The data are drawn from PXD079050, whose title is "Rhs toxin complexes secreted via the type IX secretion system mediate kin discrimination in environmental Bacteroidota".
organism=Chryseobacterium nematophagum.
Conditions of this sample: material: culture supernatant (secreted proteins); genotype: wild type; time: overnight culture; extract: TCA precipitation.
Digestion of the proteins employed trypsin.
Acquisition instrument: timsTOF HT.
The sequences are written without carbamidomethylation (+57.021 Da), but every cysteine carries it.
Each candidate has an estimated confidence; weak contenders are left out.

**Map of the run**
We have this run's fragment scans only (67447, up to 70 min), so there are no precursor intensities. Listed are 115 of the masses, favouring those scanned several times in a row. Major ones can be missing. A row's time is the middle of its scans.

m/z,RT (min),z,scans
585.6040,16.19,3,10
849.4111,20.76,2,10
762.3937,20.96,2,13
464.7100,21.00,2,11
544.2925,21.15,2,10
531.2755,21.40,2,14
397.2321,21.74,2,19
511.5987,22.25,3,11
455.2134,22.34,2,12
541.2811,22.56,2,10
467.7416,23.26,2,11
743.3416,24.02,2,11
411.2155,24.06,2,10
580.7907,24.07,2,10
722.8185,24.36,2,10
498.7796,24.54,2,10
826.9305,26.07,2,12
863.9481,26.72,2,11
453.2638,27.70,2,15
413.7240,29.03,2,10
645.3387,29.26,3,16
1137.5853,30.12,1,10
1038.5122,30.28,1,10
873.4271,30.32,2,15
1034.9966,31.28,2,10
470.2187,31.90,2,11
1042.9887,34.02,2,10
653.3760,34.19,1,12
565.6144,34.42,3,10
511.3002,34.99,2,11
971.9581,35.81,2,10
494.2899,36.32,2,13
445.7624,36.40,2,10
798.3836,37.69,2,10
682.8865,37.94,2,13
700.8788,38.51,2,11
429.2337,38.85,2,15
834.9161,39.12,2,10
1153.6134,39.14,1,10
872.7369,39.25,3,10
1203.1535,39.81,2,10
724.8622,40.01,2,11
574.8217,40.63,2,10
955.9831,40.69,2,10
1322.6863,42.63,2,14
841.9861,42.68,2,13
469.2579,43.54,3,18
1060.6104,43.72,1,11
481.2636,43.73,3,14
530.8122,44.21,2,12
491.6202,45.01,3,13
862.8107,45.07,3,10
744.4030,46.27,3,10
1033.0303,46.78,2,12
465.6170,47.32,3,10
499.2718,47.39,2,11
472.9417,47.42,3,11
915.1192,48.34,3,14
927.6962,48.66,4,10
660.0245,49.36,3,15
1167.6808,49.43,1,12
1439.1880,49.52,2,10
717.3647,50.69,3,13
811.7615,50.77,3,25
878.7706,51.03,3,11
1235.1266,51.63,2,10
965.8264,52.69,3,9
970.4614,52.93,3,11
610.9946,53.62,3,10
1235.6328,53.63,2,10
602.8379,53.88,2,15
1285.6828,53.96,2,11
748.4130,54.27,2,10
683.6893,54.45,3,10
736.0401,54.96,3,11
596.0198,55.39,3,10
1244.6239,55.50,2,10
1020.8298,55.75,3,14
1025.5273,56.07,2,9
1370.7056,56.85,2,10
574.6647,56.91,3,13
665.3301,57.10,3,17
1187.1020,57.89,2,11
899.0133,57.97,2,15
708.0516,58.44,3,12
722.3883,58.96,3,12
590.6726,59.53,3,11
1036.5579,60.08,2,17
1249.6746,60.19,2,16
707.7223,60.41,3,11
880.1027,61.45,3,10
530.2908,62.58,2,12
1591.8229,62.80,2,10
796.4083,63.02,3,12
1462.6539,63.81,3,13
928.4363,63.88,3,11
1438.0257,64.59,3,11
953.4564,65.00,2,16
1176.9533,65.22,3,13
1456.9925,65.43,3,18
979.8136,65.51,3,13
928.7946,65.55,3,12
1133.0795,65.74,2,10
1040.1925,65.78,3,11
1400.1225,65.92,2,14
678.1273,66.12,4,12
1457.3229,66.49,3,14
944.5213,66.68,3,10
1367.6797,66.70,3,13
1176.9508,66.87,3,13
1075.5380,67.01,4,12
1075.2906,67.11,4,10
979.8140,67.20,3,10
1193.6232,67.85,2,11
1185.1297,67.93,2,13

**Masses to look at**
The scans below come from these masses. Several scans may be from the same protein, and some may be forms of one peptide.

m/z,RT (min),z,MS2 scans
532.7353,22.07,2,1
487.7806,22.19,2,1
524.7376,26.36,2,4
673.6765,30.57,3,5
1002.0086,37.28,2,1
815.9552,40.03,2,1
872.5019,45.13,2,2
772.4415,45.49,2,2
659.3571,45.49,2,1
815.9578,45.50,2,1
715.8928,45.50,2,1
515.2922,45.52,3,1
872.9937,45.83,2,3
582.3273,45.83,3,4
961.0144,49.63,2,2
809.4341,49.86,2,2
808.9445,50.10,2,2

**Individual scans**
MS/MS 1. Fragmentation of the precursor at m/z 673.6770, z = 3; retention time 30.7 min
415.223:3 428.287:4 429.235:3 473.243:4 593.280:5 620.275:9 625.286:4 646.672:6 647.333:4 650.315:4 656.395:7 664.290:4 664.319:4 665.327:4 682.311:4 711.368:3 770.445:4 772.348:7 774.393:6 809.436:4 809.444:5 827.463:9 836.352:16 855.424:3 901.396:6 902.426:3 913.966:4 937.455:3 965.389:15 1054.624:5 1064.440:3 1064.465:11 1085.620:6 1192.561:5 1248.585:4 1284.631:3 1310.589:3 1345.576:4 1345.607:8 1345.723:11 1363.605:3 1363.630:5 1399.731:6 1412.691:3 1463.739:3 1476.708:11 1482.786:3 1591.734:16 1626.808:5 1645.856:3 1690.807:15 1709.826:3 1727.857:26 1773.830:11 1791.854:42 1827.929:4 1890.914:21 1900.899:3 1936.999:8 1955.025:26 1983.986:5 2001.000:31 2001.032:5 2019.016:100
Ions assigned: 428.287: b4; 429.235: internal TVDI; 473.243: y3; 620.275: y4; 625.286: y10++; 650.315: y11-CH4SO++; 656.395: b6; 682.311: y11++; 770.445: b7; 772.348: y6-CH4SO; 809.444: b8-H2O; 827.463: b8; 836.352: y6; 855.424: b15++; 901.396: y7-CH4SO; 937.455: y16-NH3++; 965.389: y7; 1054.624: b10; 1064.465: y8; 1192.561: y9; 1345.607: y11-H2O; 1363.630: y11; 1399.731: b13; 1476.708: y12; 1482.786: b14-CH4SO; 1591.734: y13; 1626.808: y14-CH4SO; 1690.807: y14; 1709.826: b15; 1727.857: y15-CH4SO; 1773.830: y15-H2O; 1791.854: y15; 1890.914: y16; 2019.016: parent
Interpretation: KVTVDINGKVETDM[Oxidation]YYK
Confidence: 0.99

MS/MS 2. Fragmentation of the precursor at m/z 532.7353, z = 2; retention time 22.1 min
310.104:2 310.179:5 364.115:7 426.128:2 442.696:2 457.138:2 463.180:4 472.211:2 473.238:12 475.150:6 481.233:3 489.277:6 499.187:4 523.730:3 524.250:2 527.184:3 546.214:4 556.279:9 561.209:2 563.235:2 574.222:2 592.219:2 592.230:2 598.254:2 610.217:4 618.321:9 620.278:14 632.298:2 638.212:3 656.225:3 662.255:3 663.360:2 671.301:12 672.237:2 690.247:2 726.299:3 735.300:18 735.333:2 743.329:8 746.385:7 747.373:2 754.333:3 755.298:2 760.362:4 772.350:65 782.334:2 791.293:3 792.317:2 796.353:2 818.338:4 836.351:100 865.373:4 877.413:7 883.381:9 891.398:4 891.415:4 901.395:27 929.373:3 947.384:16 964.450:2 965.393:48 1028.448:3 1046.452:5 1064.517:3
Against scan 1, the neutral mass is about 954.55 Da lighter. Shared peaks include that scan's y3, y4, y6 and y7.
Ions assigned: 310.179: y2; 364.115: internal TDM[Oxidation]; 473.238: y3; 523.730: parent-H2O++; 527.184: internal TDM[Oxidation]Y; 556.279: y4-CH4SO; 574.222: b5-H2O; 592.230: b5; 620.278: y4; 671.301: y5-CH4SO; 735.300: y5; 755.298: b6; 772.350: y6-CH4SO; 818.338: y6-H2O; 836.351: y6; 901.395: y7-CH4SO; 947.384: y7-H2O; 965.393: y7
Interpretation: VETDM[Oxidation]YYK
Confidence: 0.99

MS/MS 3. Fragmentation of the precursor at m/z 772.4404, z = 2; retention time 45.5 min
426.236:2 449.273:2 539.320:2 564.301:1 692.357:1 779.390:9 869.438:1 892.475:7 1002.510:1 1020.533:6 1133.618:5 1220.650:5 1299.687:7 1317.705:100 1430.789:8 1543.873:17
Ions assigned: 426.236: internal PSLQ; 449.273: y4; 539.320: internal PSLQL; 564.301: y5; 692.357: y6; 779.390: y7; 892.475: y8; 1020.533: y9; 1133.618: y10; 1220.650: y11; 1299.687: y12-H2O; 1317.705: y12; 1430.789: y13; 1543.873: parent
Interpretation: ILPSLQLSQDSSKK
Confidence: 0.99

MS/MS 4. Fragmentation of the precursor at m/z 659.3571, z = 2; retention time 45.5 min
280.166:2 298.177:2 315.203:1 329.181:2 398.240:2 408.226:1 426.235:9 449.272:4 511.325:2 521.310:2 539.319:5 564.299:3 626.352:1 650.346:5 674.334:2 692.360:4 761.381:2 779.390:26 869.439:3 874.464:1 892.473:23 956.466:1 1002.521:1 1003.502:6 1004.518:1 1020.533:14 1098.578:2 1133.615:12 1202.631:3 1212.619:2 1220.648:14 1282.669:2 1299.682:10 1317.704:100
Compared with scan 3, the neutral mass is about 226.17 Da lighter. Recurring here: that scan's y4, y5, y6, y7, y8, y9, y10 and y11.
Ions assigned: 280.166: b3-H2O; 298.177: b3; 329.181: internal SLQ; 398.240: a4; 408.226: b4-H2O; 426.235: b4; 449.272: y4; 511.325: a5; 521.310: b5-H2O; 539.319: b5; 564.299: y5; 626.352: b6; 650.346: parent-H2O++; 692.360: y6; 761.381: y7-H2O; 779.390: y7; 869.439: b8; 874.464: y8-H2O; 892.473: y8; 956.466: b9; 1002.521: y9-H2O; 1003.502: y9-NH3; 1020.533: y9; 1133.615: y10; 1202.631: y11-H2O; 1220.648: y11; 1317.704: parent
Interpretation: PSLQLSQDSSKK
Confidence: 0.99

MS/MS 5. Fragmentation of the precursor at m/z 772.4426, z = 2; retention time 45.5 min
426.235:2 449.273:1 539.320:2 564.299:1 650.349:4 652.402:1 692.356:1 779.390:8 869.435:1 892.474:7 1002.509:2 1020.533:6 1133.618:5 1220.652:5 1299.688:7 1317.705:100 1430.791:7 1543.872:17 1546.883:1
The same precursor as scan 3 and at about the same time. Recurring here: scan 3's y6, y7, y8, y9, y10, y11, y12 and y13.
Ions assigned: 426.235: internal PSLQ; 449.273: y4; 539.320: internal PSLQL; 564.299: y5; 650.349: y12-H2O++; 652.402: b6; 692.356: y6; 779.390: y7; 892.474: y8; 1002.509: y9-H2O; 1020.533: y9; 1133.618: y10; 1220.652: y11; 1299.688: y12-H2O; 1317.705: y12; 1430.791: y13; 1543.872: parent
Interpretation: ILPSLQLSQDSSKK
Confidence: 0.99

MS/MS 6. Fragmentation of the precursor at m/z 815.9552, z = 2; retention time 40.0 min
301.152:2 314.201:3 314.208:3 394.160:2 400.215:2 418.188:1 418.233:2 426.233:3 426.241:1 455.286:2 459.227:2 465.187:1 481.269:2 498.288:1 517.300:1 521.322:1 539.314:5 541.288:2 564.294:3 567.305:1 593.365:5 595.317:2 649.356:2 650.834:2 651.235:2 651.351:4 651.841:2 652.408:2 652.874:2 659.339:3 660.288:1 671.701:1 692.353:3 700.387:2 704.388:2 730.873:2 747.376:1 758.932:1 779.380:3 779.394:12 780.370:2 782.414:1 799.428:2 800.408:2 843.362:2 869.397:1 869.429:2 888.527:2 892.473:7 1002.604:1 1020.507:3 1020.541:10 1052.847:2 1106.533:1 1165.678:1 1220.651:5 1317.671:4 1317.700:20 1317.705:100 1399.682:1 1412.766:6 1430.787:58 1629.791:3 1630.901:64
Compared with scan 5, the neutral mass is about 87.03 Da heavier. The peaks in common include that scan's y5, y6, y7, y8, y9, y11, y12 and y13.
Ions assigned: 314.208: b3; 426.233: internal PSLQ; 498.288: b5; 539.314: internal PSLQL; 564.294: y5; 567.305: y10++; 593.365: b6-H2O; 650.834: y12-NH3++; 692.353: y6; 779.394: y7; 892.473: y8; 1020.541: y9; 1220.651: y11; 1317.700: y12; 1412.766: y13-H2O; 1430.787: y13; 1630.901: parent
Interpretation: SILPSLQLSQDSSKK
Confidence: 0.99

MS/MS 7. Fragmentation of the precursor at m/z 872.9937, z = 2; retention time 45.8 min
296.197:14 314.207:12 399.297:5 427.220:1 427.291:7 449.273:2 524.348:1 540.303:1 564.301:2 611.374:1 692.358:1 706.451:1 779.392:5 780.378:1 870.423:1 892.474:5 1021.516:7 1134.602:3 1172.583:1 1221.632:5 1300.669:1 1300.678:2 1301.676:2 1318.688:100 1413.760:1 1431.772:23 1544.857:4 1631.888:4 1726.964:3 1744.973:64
Against scan 6, the neutral mass is about 114.08 Da heavier. Shared peaks include that scan's y5, y6, y7 and y8. Shifted by that mass: that scan's y9 to 1134.602 (y10 here), y12 to 1431.772 (y13 here), y13 to 1544.857 (y14 here).
Ions assigned: 296.197: b3-H2O; 314.207: b3; 399.297: a4; 427.220: internal PSLQ[Deamidated]; 427.291: b4; 449.273: y4; 524.348: b5; 540.303: internal PSLQ[Deamidated]L; 564.301: y5; 611.374: b6; 692.358: y6; 706.451: b7-H2O; 779.392: y7; 892.474: y8; 1021.516: y9; 1134.602: y10; 1221.632: y11; 1300.678: y12-H2O; 1301.676: y12-H2O M+1; 1318.688: y12; 1413.760: y13-H2O; 1431.772: y13; 1544.857: y14; 1631.888: y15; 1744.973: parent
Interpretation: ISILPSLQ[Deamidated]LSQDSSKK
Confidence: 0.99

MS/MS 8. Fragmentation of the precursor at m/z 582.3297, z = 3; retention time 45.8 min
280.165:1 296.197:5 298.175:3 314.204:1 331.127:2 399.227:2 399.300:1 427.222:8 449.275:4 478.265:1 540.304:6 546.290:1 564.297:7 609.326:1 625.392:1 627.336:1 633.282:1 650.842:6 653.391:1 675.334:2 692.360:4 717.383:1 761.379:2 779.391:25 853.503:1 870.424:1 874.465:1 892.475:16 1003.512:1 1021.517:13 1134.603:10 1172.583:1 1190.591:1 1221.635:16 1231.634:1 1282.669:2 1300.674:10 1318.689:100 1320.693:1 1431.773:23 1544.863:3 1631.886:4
Same neutral mass as scan 7, at another charge and at about the same time. The peaks in common include that scan's y8, y9, y10, y11, y12, y13, y14 and y15.
Ions assigned: 280.165: internal LPS-H2O; 296.197: b3-H2O; 298.175: internal LPS; 331.127: internal SQD; 427.222: internal PSLQ[Deamidated]; 449.275: y4; 540.304: internal PSLQ[Deamidated]L; 546.290: y5-H2O; 564.297: y5; 627.336: internal PSLQ[Deamidated]LS; 650.842: y12-H2O++; 675.334: y6-NH3; 692.360: y6; 761.379: y7-H2O; 779.391: y7; 853.503: b8; 874.465: y8-H2O; 892.475: y8; 1003.512: y9-H2O; 1021.517: y9; 1134.603: y10; 1221.635: y11; 1300.674: y12-H2O; 1318.689: y12; 1431.773: y13; 1544.863: y14; 1631.886: y15
Interpretation: ISILPSLQ[Deamidated]LSQDSSKK
Confidence: 0.99

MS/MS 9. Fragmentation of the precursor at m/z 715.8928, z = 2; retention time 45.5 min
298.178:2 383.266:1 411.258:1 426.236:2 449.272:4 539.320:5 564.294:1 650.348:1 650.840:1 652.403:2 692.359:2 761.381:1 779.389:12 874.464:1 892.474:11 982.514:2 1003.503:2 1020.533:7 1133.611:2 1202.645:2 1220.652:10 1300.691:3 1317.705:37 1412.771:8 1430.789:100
Relative to scan 4, the neutral mass is about 113.07 Da heavier. The peaks in common include that scan's y4, y5, y6, y7, y8, y9, y10 and y11. Shifted by that mass: that scan's b3 to 411.258 (b4 here), b5 to 652.403 (b6 here), b8 to 982.514 (b9 here).
Ions assigned: 298.178: b3; 383.266: a4; 411.258: b4; 426.236: internal PSLQ; 449.272: y4; 539.320: b5; 564.294: y5; 650.348: y12-H2O++; 650.840: y12-NH3++; 652.403: b6; 692.359: y6; 761.381: y7-H2O; 779.389: y7; 874.464: y8-H2O; 892.474: y8; 982.514: b9; 1003.503: y9-NH3; 1020.533: y9; 1133.611: y10; 1202.645: y11-H2O; 1220.652: y11; 1300.691: y12-NH3; 1317.705: y12; 1430.789: parent
Interpretation: LPSLQLSQDSSKK
Confidence: 0.99

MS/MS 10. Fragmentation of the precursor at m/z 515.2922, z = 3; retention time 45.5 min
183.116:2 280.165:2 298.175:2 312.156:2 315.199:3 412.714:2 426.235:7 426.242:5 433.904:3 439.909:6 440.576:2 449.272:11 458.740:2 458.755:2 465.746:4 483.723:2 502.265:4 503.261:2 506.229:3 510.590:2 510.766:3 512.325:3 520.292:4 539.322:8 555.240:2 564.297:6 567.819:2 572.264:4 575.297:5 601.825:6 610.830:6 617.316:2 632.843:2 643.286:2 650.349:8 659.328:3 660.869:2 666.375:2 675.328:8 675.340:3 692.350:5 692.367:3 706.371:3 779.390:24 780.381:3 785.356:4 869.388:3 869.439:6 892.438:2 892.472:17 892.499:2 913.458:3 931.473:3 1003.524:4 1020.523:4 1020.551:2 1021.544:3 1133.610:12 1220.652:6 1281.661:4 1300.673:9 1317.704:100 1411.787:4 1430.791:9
Same neutral mass as scan 3, in a different charge state and at about the same time. Shared peaks include that scan's y6, y7, y8, y9, y10, y11, y12 and y13.
Ions assigned: 280.165: internal LPS-H2O; 298.175: internal LPS; 426.235: internal PSLQ; 449.272: y4; 502.265: y9-NH3++; 510.766: y9++; 539.322: internal PSLQL; 564.297: y5; 601.825: y11-H2O++; 610.830: y11++; 650.349: y12-H2O++; 675.328: y6-NH3; 692.350: y6; 779.390: y7; 892.472: y8; 1003.524: y9-NH3; 1020.523: y9; 1133.610: y10; 1220.652: y11; 1300.673: y12-NH3; 1317.704: y12; 1430.791: y13
Interpretation: ILPSLQLSQDSSKK
Confidence: 0.99

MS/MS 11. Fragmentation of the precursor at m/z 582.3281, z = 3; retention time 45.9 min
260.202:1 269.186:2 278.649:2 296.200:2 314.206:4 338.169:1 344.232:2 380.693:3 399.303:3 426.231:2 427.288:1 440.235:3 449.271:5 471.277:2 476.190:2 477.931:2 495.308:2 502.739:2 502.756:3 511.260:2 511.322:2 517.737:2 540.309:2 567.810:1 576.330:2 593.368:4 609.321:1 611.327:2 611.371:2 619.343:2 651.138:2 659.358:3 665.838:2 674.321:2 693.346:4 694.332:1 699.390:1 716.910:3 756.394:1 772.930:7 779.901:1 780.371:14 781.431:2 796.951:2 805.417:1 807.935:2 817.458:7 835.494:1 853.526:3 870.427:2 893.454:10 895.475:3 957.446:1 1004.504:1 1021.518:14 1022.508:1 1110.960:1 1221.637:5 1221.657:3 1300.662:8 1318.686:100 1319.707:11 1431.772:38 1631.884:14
The same precursor as scan 8 and at about the same time. A modification may sit on another residue here, which would move the fragments between the two sites. Shared peaks include that scan's y4, y9, y11, y12, y13 and y15.
Ions assigned: 296.200: b3-H2O; 314.206: b3; 338.169: y6-H2O++; 344.232: y3-H2O; 426.231: internal PSLQ; 427.288: b4; 449.271: y4; 477.931: y13+++; 502.756: y9-NH3++; 511.260: y9++; 567.810: y10++; 576.330: parent-H2O+++; 593.368: b6-H2O; 611.327: y11++; 611.371: b6; 693.346: y6; 772.930: y14++; 780.371: y7; 807.935: y15-NH3++; 835.494: b8-NH3; 893.454: y8; 1004.504: y9-NH3; 1021.518: y9; 1221.637: y11; 1300.662: y12-H2O; 1318.686: y12; 1431.772: y13; 1631.884: y15
Interpretation: ISILPSLQLSQ[Deamidated]DSSKK
Confidence: 0.95

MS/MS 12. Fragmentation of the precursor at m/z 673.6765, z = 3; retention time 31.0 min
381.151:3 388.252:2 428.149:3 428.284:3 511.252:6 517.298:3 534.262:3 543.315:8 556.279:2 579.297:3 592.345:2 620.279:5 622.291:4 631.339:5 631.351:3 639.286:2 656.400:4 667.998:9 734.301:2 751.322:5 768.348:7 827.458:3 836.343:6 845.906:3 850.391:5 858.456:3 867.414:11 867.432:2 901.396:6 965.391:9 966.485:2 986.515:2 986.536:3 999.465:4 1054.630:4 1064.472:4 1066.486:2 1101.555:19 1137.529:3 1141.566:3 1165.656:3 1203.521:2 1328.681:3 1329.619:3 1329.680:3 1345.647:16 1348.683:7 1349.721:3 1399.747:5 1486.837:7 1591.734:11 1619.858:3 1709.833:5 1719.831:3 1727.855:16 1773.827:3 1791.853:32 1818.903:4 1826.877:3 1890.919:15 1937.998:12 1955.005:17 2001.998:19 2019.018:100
The same precursor as scan 1 and at about the same time. The peaks in common include that scan's b15, y4, y6, y7, y8, y13, y15 and y16.
Ions assigned: 428.284: b4; 543.315: b5; 556.279: y4-CH4SO; 592.345: b11++; 620.279: y4; 656.400: b6; 667.998: parent-NH3+++; 827.458: b8; 836.343: y6; 845.906: y14++; 901.396: y7-CH4SO; 965.391: y7; 1054.630: b10; 1064.472: y8; 1165.656: b11-H2O; 1399.747: b13; 1591.734: y13; 1709.833: b15; 1727.855: y15-CH4SO; 1773.827: y15-H2O; 1791.853: y15; 1890.919: y16; 2019.018: parent
Interpretation: KVTVDINGKVETDM[Oxidation]YYK
Confidence: 0.99

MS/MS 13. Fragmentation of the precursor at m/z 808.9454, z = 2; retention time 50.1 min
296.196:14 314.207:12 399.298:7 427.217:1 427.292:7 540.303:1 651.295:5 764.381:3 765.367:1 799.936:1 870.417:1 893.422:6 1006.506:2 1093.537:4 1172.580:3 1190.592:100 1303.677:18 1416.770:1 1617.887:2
Against scan 11, the neutral mass is about 128.09 Da lighter. Shared peaks include that scan's b3 and b4. Shifted by that mass: that scan's y9 to 893.422 (y8 here), y11 to 1093.537 (y10 here), y12 to 1190.592 (y11 here), y13 to 1303.677 (y12 here).
Ions assigned: 296.196: b3-H2O; 314.207: b3; 399.298: a4; 427.217: internal PSLQ[Deamidated]; 427.292: b4; 540.303: internal PSLQ[Deamidated]L; 651.295: y6; 764.381: y7; 799.936: parent-H2O++; 893.422: y8; 1006.506: y9; 1093.537: y10; 1172.580: y11-H2O; 1190.592: y11; 1303.677: y12; 1416.770: y13
Interpretation: ISILPSLQ[Deamidated]LSQDSSK
Confidence: 0.95

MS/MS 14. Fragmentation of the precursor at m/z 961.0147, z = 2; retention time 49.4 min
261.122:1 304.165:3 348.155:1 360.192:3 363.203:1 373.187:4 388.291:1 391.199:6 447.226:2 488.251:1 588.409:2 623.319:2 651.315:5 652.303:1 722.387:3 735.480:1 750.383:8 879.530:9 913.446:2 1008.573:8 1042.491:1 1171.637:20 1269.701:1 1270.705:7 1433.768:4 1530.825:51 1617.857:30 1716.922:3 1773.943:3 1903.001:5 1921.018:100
Ions assigned: 261.122: internal PY; 304.165: b3; 348.155: internal SPY; 360.192: internal PYV; 363.203: a4; 373.187: b4-H2O; 388.291: y3; 391.199: b4; 447.226: internal VSPY; 488.251: b5; 588.409: y5; 623.319: a6; 651.315: b6; 652.303: internal PYVYE; 722.387: a7; 735.480: y6; 750.383: b7; 879.530: y8; 913.446: b8; 1008.573: y9; 1042.491: b9; 1171.637: y10; 1270.705: y11; 1433.768: y12; 1530.825: y13; 1617.857: y14; 1716.922: y15; 1773.943: y16; 1921.018: parent
Interpretation: FGVSPYVYEGSFSLLKK
Confidence: 0.99

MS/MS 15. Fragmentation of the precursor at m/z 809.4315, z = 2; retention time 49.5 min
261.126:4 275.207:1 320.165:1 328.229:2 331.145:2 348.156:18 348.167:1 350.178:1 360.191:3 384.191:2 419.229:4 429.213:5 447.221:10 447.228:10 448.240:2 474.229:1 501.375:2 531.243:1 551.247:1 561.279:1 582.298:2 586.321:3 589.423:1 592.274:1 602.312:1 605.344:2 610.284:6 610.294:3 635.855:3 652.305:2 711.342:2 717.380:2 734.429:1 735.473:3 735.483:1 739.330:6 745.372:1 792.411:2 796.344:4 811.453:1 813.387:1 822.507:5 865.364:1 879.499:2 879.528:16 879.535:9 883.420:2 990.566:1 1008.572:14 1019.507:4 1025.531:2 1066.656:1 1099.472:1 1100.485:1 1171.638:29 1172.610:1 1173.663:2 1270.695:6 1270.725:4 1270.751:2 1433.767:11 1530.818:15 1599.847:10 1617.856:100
Relative to scan 14, this peptide measures about 303.17 Da lighter. The peaks in common include scan 14's y6, y8, y9, y10, y11, y12 and y13. Shifted by that mass: scan 14's b6 to 348.156 (b3 here), b7 to 447.221 (b4 here), b8 to 610.284 (b5 here), b9 to 739.330 (b6 here).
Ions assigned: 275.207: y2; 348.156: b3; 360.191: internal PYV; 419.229: a4; 429.213: b4-H2O; 447.221: b4; 501.375: y4; 586.321: y10++; 592.274: b5-H2O; 610.284: b5; 635.855: y11++; 717.380: y12++; 735.473: y6; 739.330: b6; 796.344: b7; 822.507: y7; 865.364: b8-H2O; 879.528: y8; 990.566: y9-H2O; 1008.572: y9; 1099.472: b10-H2O; 1171.638: y10; 1270.695: y11; 1433.767: y12; 1530.818: y13; 1617.856: parent
Interpretation: SPYVYEGSFSLLKK
Confidence: 0.99

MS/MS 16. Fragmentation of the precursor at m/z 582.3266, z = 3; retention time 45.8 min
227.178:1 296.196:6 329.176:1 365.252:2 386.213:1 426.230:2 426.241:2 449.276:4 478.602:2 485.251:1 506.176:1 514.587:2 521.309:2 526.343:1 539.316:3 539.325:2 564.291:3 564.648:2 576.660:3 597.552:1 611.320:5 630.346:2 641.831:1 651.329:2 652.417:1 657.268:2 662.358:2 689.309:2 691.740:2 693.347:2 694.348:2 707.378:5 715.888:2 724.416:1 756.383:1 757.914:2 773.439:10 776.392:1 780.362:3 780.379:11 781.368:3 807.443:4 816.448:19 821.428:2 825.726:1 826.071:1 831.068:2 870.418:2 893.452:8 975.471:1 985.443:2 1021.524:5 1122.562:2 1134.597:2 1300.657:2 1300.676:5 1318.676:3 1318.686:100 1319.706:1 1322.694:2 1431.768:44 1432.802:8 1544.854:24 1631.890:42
Same precursor as scan 11 and at about the same time. The peaks in common include scan 11's y6, y7, y8, y9, y11++, y12, y13 and y15.
Ions assigned: 296.196: b3-H2O; 449.276: y4; 539.316: internal PSLQL; 564.291: y5; 576.660: parent-NH3+++; 611.320: y11++; 651.329: y12-NH3++; 693.347: y6; 707.378: y13-H2O++; 780.379: y7; 807.443: y15-H2O++; 816.448: y15++; 893.452: y8; 1021.524: y9; 1134.597: y10; 1300.676: y12-H2O; 1318.686: y12; 1431.768: y13; 1544.854: y14; 1631.890: y15
Interpretation: ISILPSLQLSQ[Deamidated]DSSKK
Confidence: 0.98

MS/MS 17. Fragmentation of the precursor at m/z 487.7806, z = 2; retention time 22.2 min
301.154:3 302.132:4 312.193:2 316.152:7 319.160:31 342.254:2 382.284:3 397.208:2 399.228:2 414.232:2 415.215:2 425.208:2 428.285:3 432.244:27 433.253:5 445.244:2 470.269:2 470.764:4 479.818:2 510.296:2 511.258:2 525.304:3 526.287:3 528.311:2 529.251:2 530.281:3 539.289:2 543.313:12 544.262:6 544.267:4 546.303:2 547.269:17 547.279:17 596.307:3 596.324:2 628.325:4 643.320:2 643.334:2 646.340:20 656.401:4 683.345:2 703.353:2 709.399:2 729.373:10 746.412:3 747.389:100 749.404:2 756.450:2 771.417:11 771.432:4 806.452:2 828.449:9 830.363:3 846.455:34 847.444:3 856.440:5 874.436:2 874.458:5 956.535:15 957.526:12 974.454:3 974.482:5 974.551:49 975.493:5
Against scan 12, this peptide measures about 1044.46 Da lighter. Shared peaks include that scan's b4, b5 and b6. Moved by the same mass: that scan's y13 to 547.269 (y5 here), y15 to 747.389 (y7 here), y16 to 846.455 (y8 here).
Ions assigned: 302.132: y3-NH3; 312.193: b3-NH3; 316.152: internal TVD; 319.160: y3; 414.232: y4-H2O; 415.215: y4-NH3; 428.285: b4; 432.244: y4; 525.304: b5-H2O; 526.287: b5-NH3; 543.313: b5; 547.269: y5; 628.325: y6-H2O; 646.340: y6; 656.401: b6; 729.373: y7-H2O; 747.389: y7; 771.417: b7; 828.449: b8; 846.455: y8; 974.551: parent
Interpretation: KVTVDIN[Deamidated]GK
Confidence: 0.95

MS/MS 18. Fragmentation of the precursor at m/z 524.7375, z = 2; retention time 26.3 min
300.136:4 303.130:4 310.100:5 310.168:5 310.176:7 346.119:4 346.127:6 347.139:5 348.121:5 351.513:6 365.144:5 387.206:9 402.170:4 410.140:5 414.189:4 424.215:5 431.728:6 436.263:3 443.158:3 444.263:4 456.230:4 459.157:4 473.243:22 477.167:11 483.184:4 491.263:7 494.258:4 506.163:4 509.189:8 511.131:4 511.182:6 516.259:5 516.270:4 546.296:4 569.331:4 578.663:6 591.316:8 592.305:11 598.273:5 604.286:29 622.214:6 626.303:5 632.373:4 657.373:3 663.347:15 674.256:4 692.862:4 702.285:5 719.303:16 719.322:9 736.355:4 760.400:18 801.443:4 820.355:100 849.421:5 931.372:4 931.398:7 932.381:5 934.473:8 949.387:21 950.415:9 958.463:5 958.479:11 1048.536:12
Against scan 2, the neutral mass is about 16.00 Da lighter. Recurring here: that scan's y2 and y3. Moved by the same mass: scan 2's y4 to 604.286, y5 to 719.303, y6 to 820.355, y7 to 949.387.
Ions assigned: 310.176: y2; 346.127: internal ETD; 348.121: internal TDM; 402.170: y6-NH3++; 410.140: internal DMY; 473.243: y3; 477.167: internal ETDM; 511.182: internal TDMY; 604.286: y4; 702.285: y5-NH3; 719.303: y5; 820.355: y6; 931.398: y7-H2O; 932.381: y7-NH3; 949.387: y7
Interpretation: VETDMYYK
Confidence: 0.99

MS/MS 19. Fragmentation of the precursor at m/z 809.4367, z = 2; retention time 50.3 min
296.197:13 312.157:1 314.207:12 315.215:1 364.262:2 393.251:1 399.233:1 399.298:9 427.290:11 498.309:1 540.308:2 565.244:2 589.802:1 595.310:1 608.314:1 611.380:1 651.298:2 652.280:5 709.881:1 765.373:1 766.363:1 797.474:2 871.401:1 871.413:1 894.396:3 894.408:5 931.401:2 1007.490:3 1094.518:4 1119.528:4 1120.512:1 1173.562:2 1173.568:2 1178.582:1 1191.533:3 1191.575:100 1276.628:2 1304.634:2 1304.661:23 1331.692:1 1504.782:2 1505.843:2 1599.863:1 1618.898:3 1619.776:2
Against scan 13, the neutral mass is about 0.98 Da heavier. The peaks in common include that scan's b3 and b4. Shifted by that mass: scan 13's y6 to 652.280, y7 to 765.373, y8 to 894.408, y9 to 1007.490, y10 to 1094.518.
Ions assigned: 296.197: b3-H2O; 314.207: b3; 399.298: a4; 427.290: b4; 540.308: internal PSLQ[Deamidated]L; 565.244: y5; 611.380: b6; 652.280: y6; 765.373: y7; 894.408: y8; 1007.490: y9; 1094.518: y10; 1173.562: y11-H2O; 1191.575: y11; 1304.661: y12; 1504.782: y14
Interpretation: ISILPSLQ[Deamidated]LSQ[Deamidated]DSSK
Confidence: 0.99

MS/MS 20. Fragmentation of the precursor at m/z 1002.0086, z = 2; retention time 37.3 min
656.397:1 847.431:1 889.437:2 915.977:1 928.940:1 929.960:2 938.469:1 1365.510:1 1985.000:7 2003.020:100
Ions assigned: 656.397: b6; 847.431: b15++; 928.940: b16++; 2003.020: parent
Interpretation: KVTVDINGKVETDMYYK
Confidence: 0.60

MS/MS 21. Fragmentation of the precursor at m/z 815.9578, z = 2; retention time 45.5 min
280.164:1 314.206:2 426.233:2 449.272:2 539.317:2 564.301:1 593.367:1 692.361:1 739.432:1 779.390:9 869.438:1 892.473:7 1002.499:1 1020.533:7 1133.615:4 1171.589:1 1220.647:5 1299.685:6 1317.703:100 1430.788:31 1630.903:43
Same precursor as scan 6, but 5 min later. Recurring here: that scan's y5, y6, y7, y8, y9, y11, y12 and y13.
Ions assigned: 314.206: b3; 426.233: internal PSLQ; 449.272: y4; 539.317: internal PSLQL; 564.301: y5; 593.367: b6-H2O; 692.361: y6; 739.432: b7; 779.390: y7; 892.473: y8; 1020.533: y9; 1133.615: y10; 1220.647: y11; 1299.685: y12-H2O; 1317.703: y12; 1430.788: y13; 1630.903: parent
Interpretation: SILPSLQLSQDSSKK
Confidence: 0.99

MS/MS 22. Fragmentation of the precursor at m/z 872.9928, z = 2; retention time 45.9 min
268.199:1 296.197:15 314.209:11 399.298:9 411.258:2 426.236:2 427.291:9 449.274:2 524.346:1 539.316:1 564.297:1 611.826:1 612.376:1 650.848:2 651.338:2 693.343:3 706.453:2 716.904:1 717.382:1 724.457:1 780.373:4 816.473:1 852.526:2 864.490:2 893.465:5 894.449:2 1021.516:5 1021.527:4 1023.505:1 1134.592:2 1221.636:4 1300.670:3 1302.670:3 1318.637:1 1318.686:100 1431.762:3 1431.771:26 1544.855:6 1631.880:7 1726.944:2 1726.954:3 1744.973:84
Same precursor as scan 7 and at about the same time. A modification may sit on another residue here, which would move the fragments between the two sites. Shared peaks include scan 7's y5, y9, y10, y11, y12, y13, y14 and y15.
Ions assigned: 296.197: b3-H2O; 314.209: b3; 399.298: a4; 411.258: internal SILP; 426.236: internal PSLQ; 427.291: b4; 449.274: y4; 524.346: b5; 539.316: internal PSLQL; 564.297: y5; 650.848: y12-H2O++; 651.338: y12-NH3++; 693.343: y6; 706.453: b7-H2O; 724.457: b7; 780.373: y7; 852.526: b8; 893.465: y8; 1021.516: y9; 1134.592: y10; 1221.636: y11; 1300.670: y12-H2O; 1318.686: y12; 1431.771: y13; 1544.855: y14; 1631.880: y15; 1744.973: parent
Interpretation: ISILPSLQLSQ[Deamidated]DSSKK
Confidence: 0.99

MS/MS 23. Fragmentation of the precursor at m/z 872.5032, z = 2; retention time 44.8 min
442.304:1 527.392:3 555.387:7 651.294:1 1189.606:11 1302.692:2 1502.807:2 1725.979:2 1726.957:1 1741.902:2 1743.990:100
Ions assigned: 442.304: b4; 527.392: a5; 555.387: b5; 651.294: y6; 1189.606: y11; 1302.692: y12; 1502.807: y14; 1743.990: parent
Interpretation: KISILPSLQLSQDSSK
Confidence: 0.90

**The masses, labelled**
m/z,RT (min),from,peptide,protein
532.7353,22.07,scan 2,VETDM[Oxidation]YYK,DUF4403 family protein (A0A3M7LI18)
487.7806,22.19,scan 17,KVTVDIN[Deamidated]GK,DUF4403 family protein (A0A3M7LI18)
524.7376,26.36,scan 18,VETDMYYK,DUF4403 family protein (A0A3M7LI18)
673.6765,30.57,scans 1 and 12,KVTVDINGKVETDM[Oxidation]YYK,DUF4403 family protein (A0A3M7LI18)
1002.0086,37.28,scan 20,KVTVDINGKVETDMYYK (uncertain),"DUF4403 family protein (A0A3M7LI18), if the peptide is right"
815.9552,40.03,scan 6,SILPSLQLSQDSSKK,DUF4403 family protein (A0A3M7LI18)
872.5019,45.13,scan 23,KISILPSLQLSQDSSK,DUF4403 family protein (A0A3M7LI18)
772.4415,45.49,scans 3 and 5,ILPSLQLSQDSSKK,DUF4403 family protein (A0A3M7LI18)
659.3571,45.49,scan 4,PSLQLSQDSSKK,DUF4403 family protein (A0A3M7LI18)
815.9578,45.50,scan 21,SILPSLQLSQDSSKK,DUF4403 family protein (A0A3M7LI18)
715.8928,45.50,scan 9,LPSLQLSQDSSKK,DUF4403 family protein (A0A3M7LI18)
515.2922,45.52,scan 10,ILPSLQLSQDSSKK,DUF4403 family protein (A0A3M7LI18)
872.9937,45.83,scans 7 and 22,ISILPSLQ[Deamidated]LSQDSSKK,DUF4403 family protein (A0A3M7LI18)
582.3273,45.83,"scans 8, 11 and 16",ISILPSLQ[Deamidated]LSQDSSKK,DUF4403 family protein (A0A3M7LI18)
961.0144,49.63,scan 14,FGVSPYVYEGSFSLLKK,DUF4403 family protein (A0A3M7LI18)
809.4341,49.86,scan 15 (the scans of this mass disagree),SPYVYEGSFSLLKK,DUF4403 family protein (A0A3M7LI18)
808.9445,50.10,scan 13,ISILPSLQ[Deamidated]LSQDSSK,DUF4403 family protein (A0A3M7LI18)

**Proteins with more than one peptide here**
- Scans 1, 2, 3, 4, 5, 6, 7, 8, 9, 10, 11, 12, 13, 14, 15, 16, 17, 18, 19, 21, 22 and 23: 12 peptides of DUF4403 family protein (D1632_02545, A0A3M7LI18). These scans cover residues 383-432 of its 443 residues. Scan 20 may belong here too.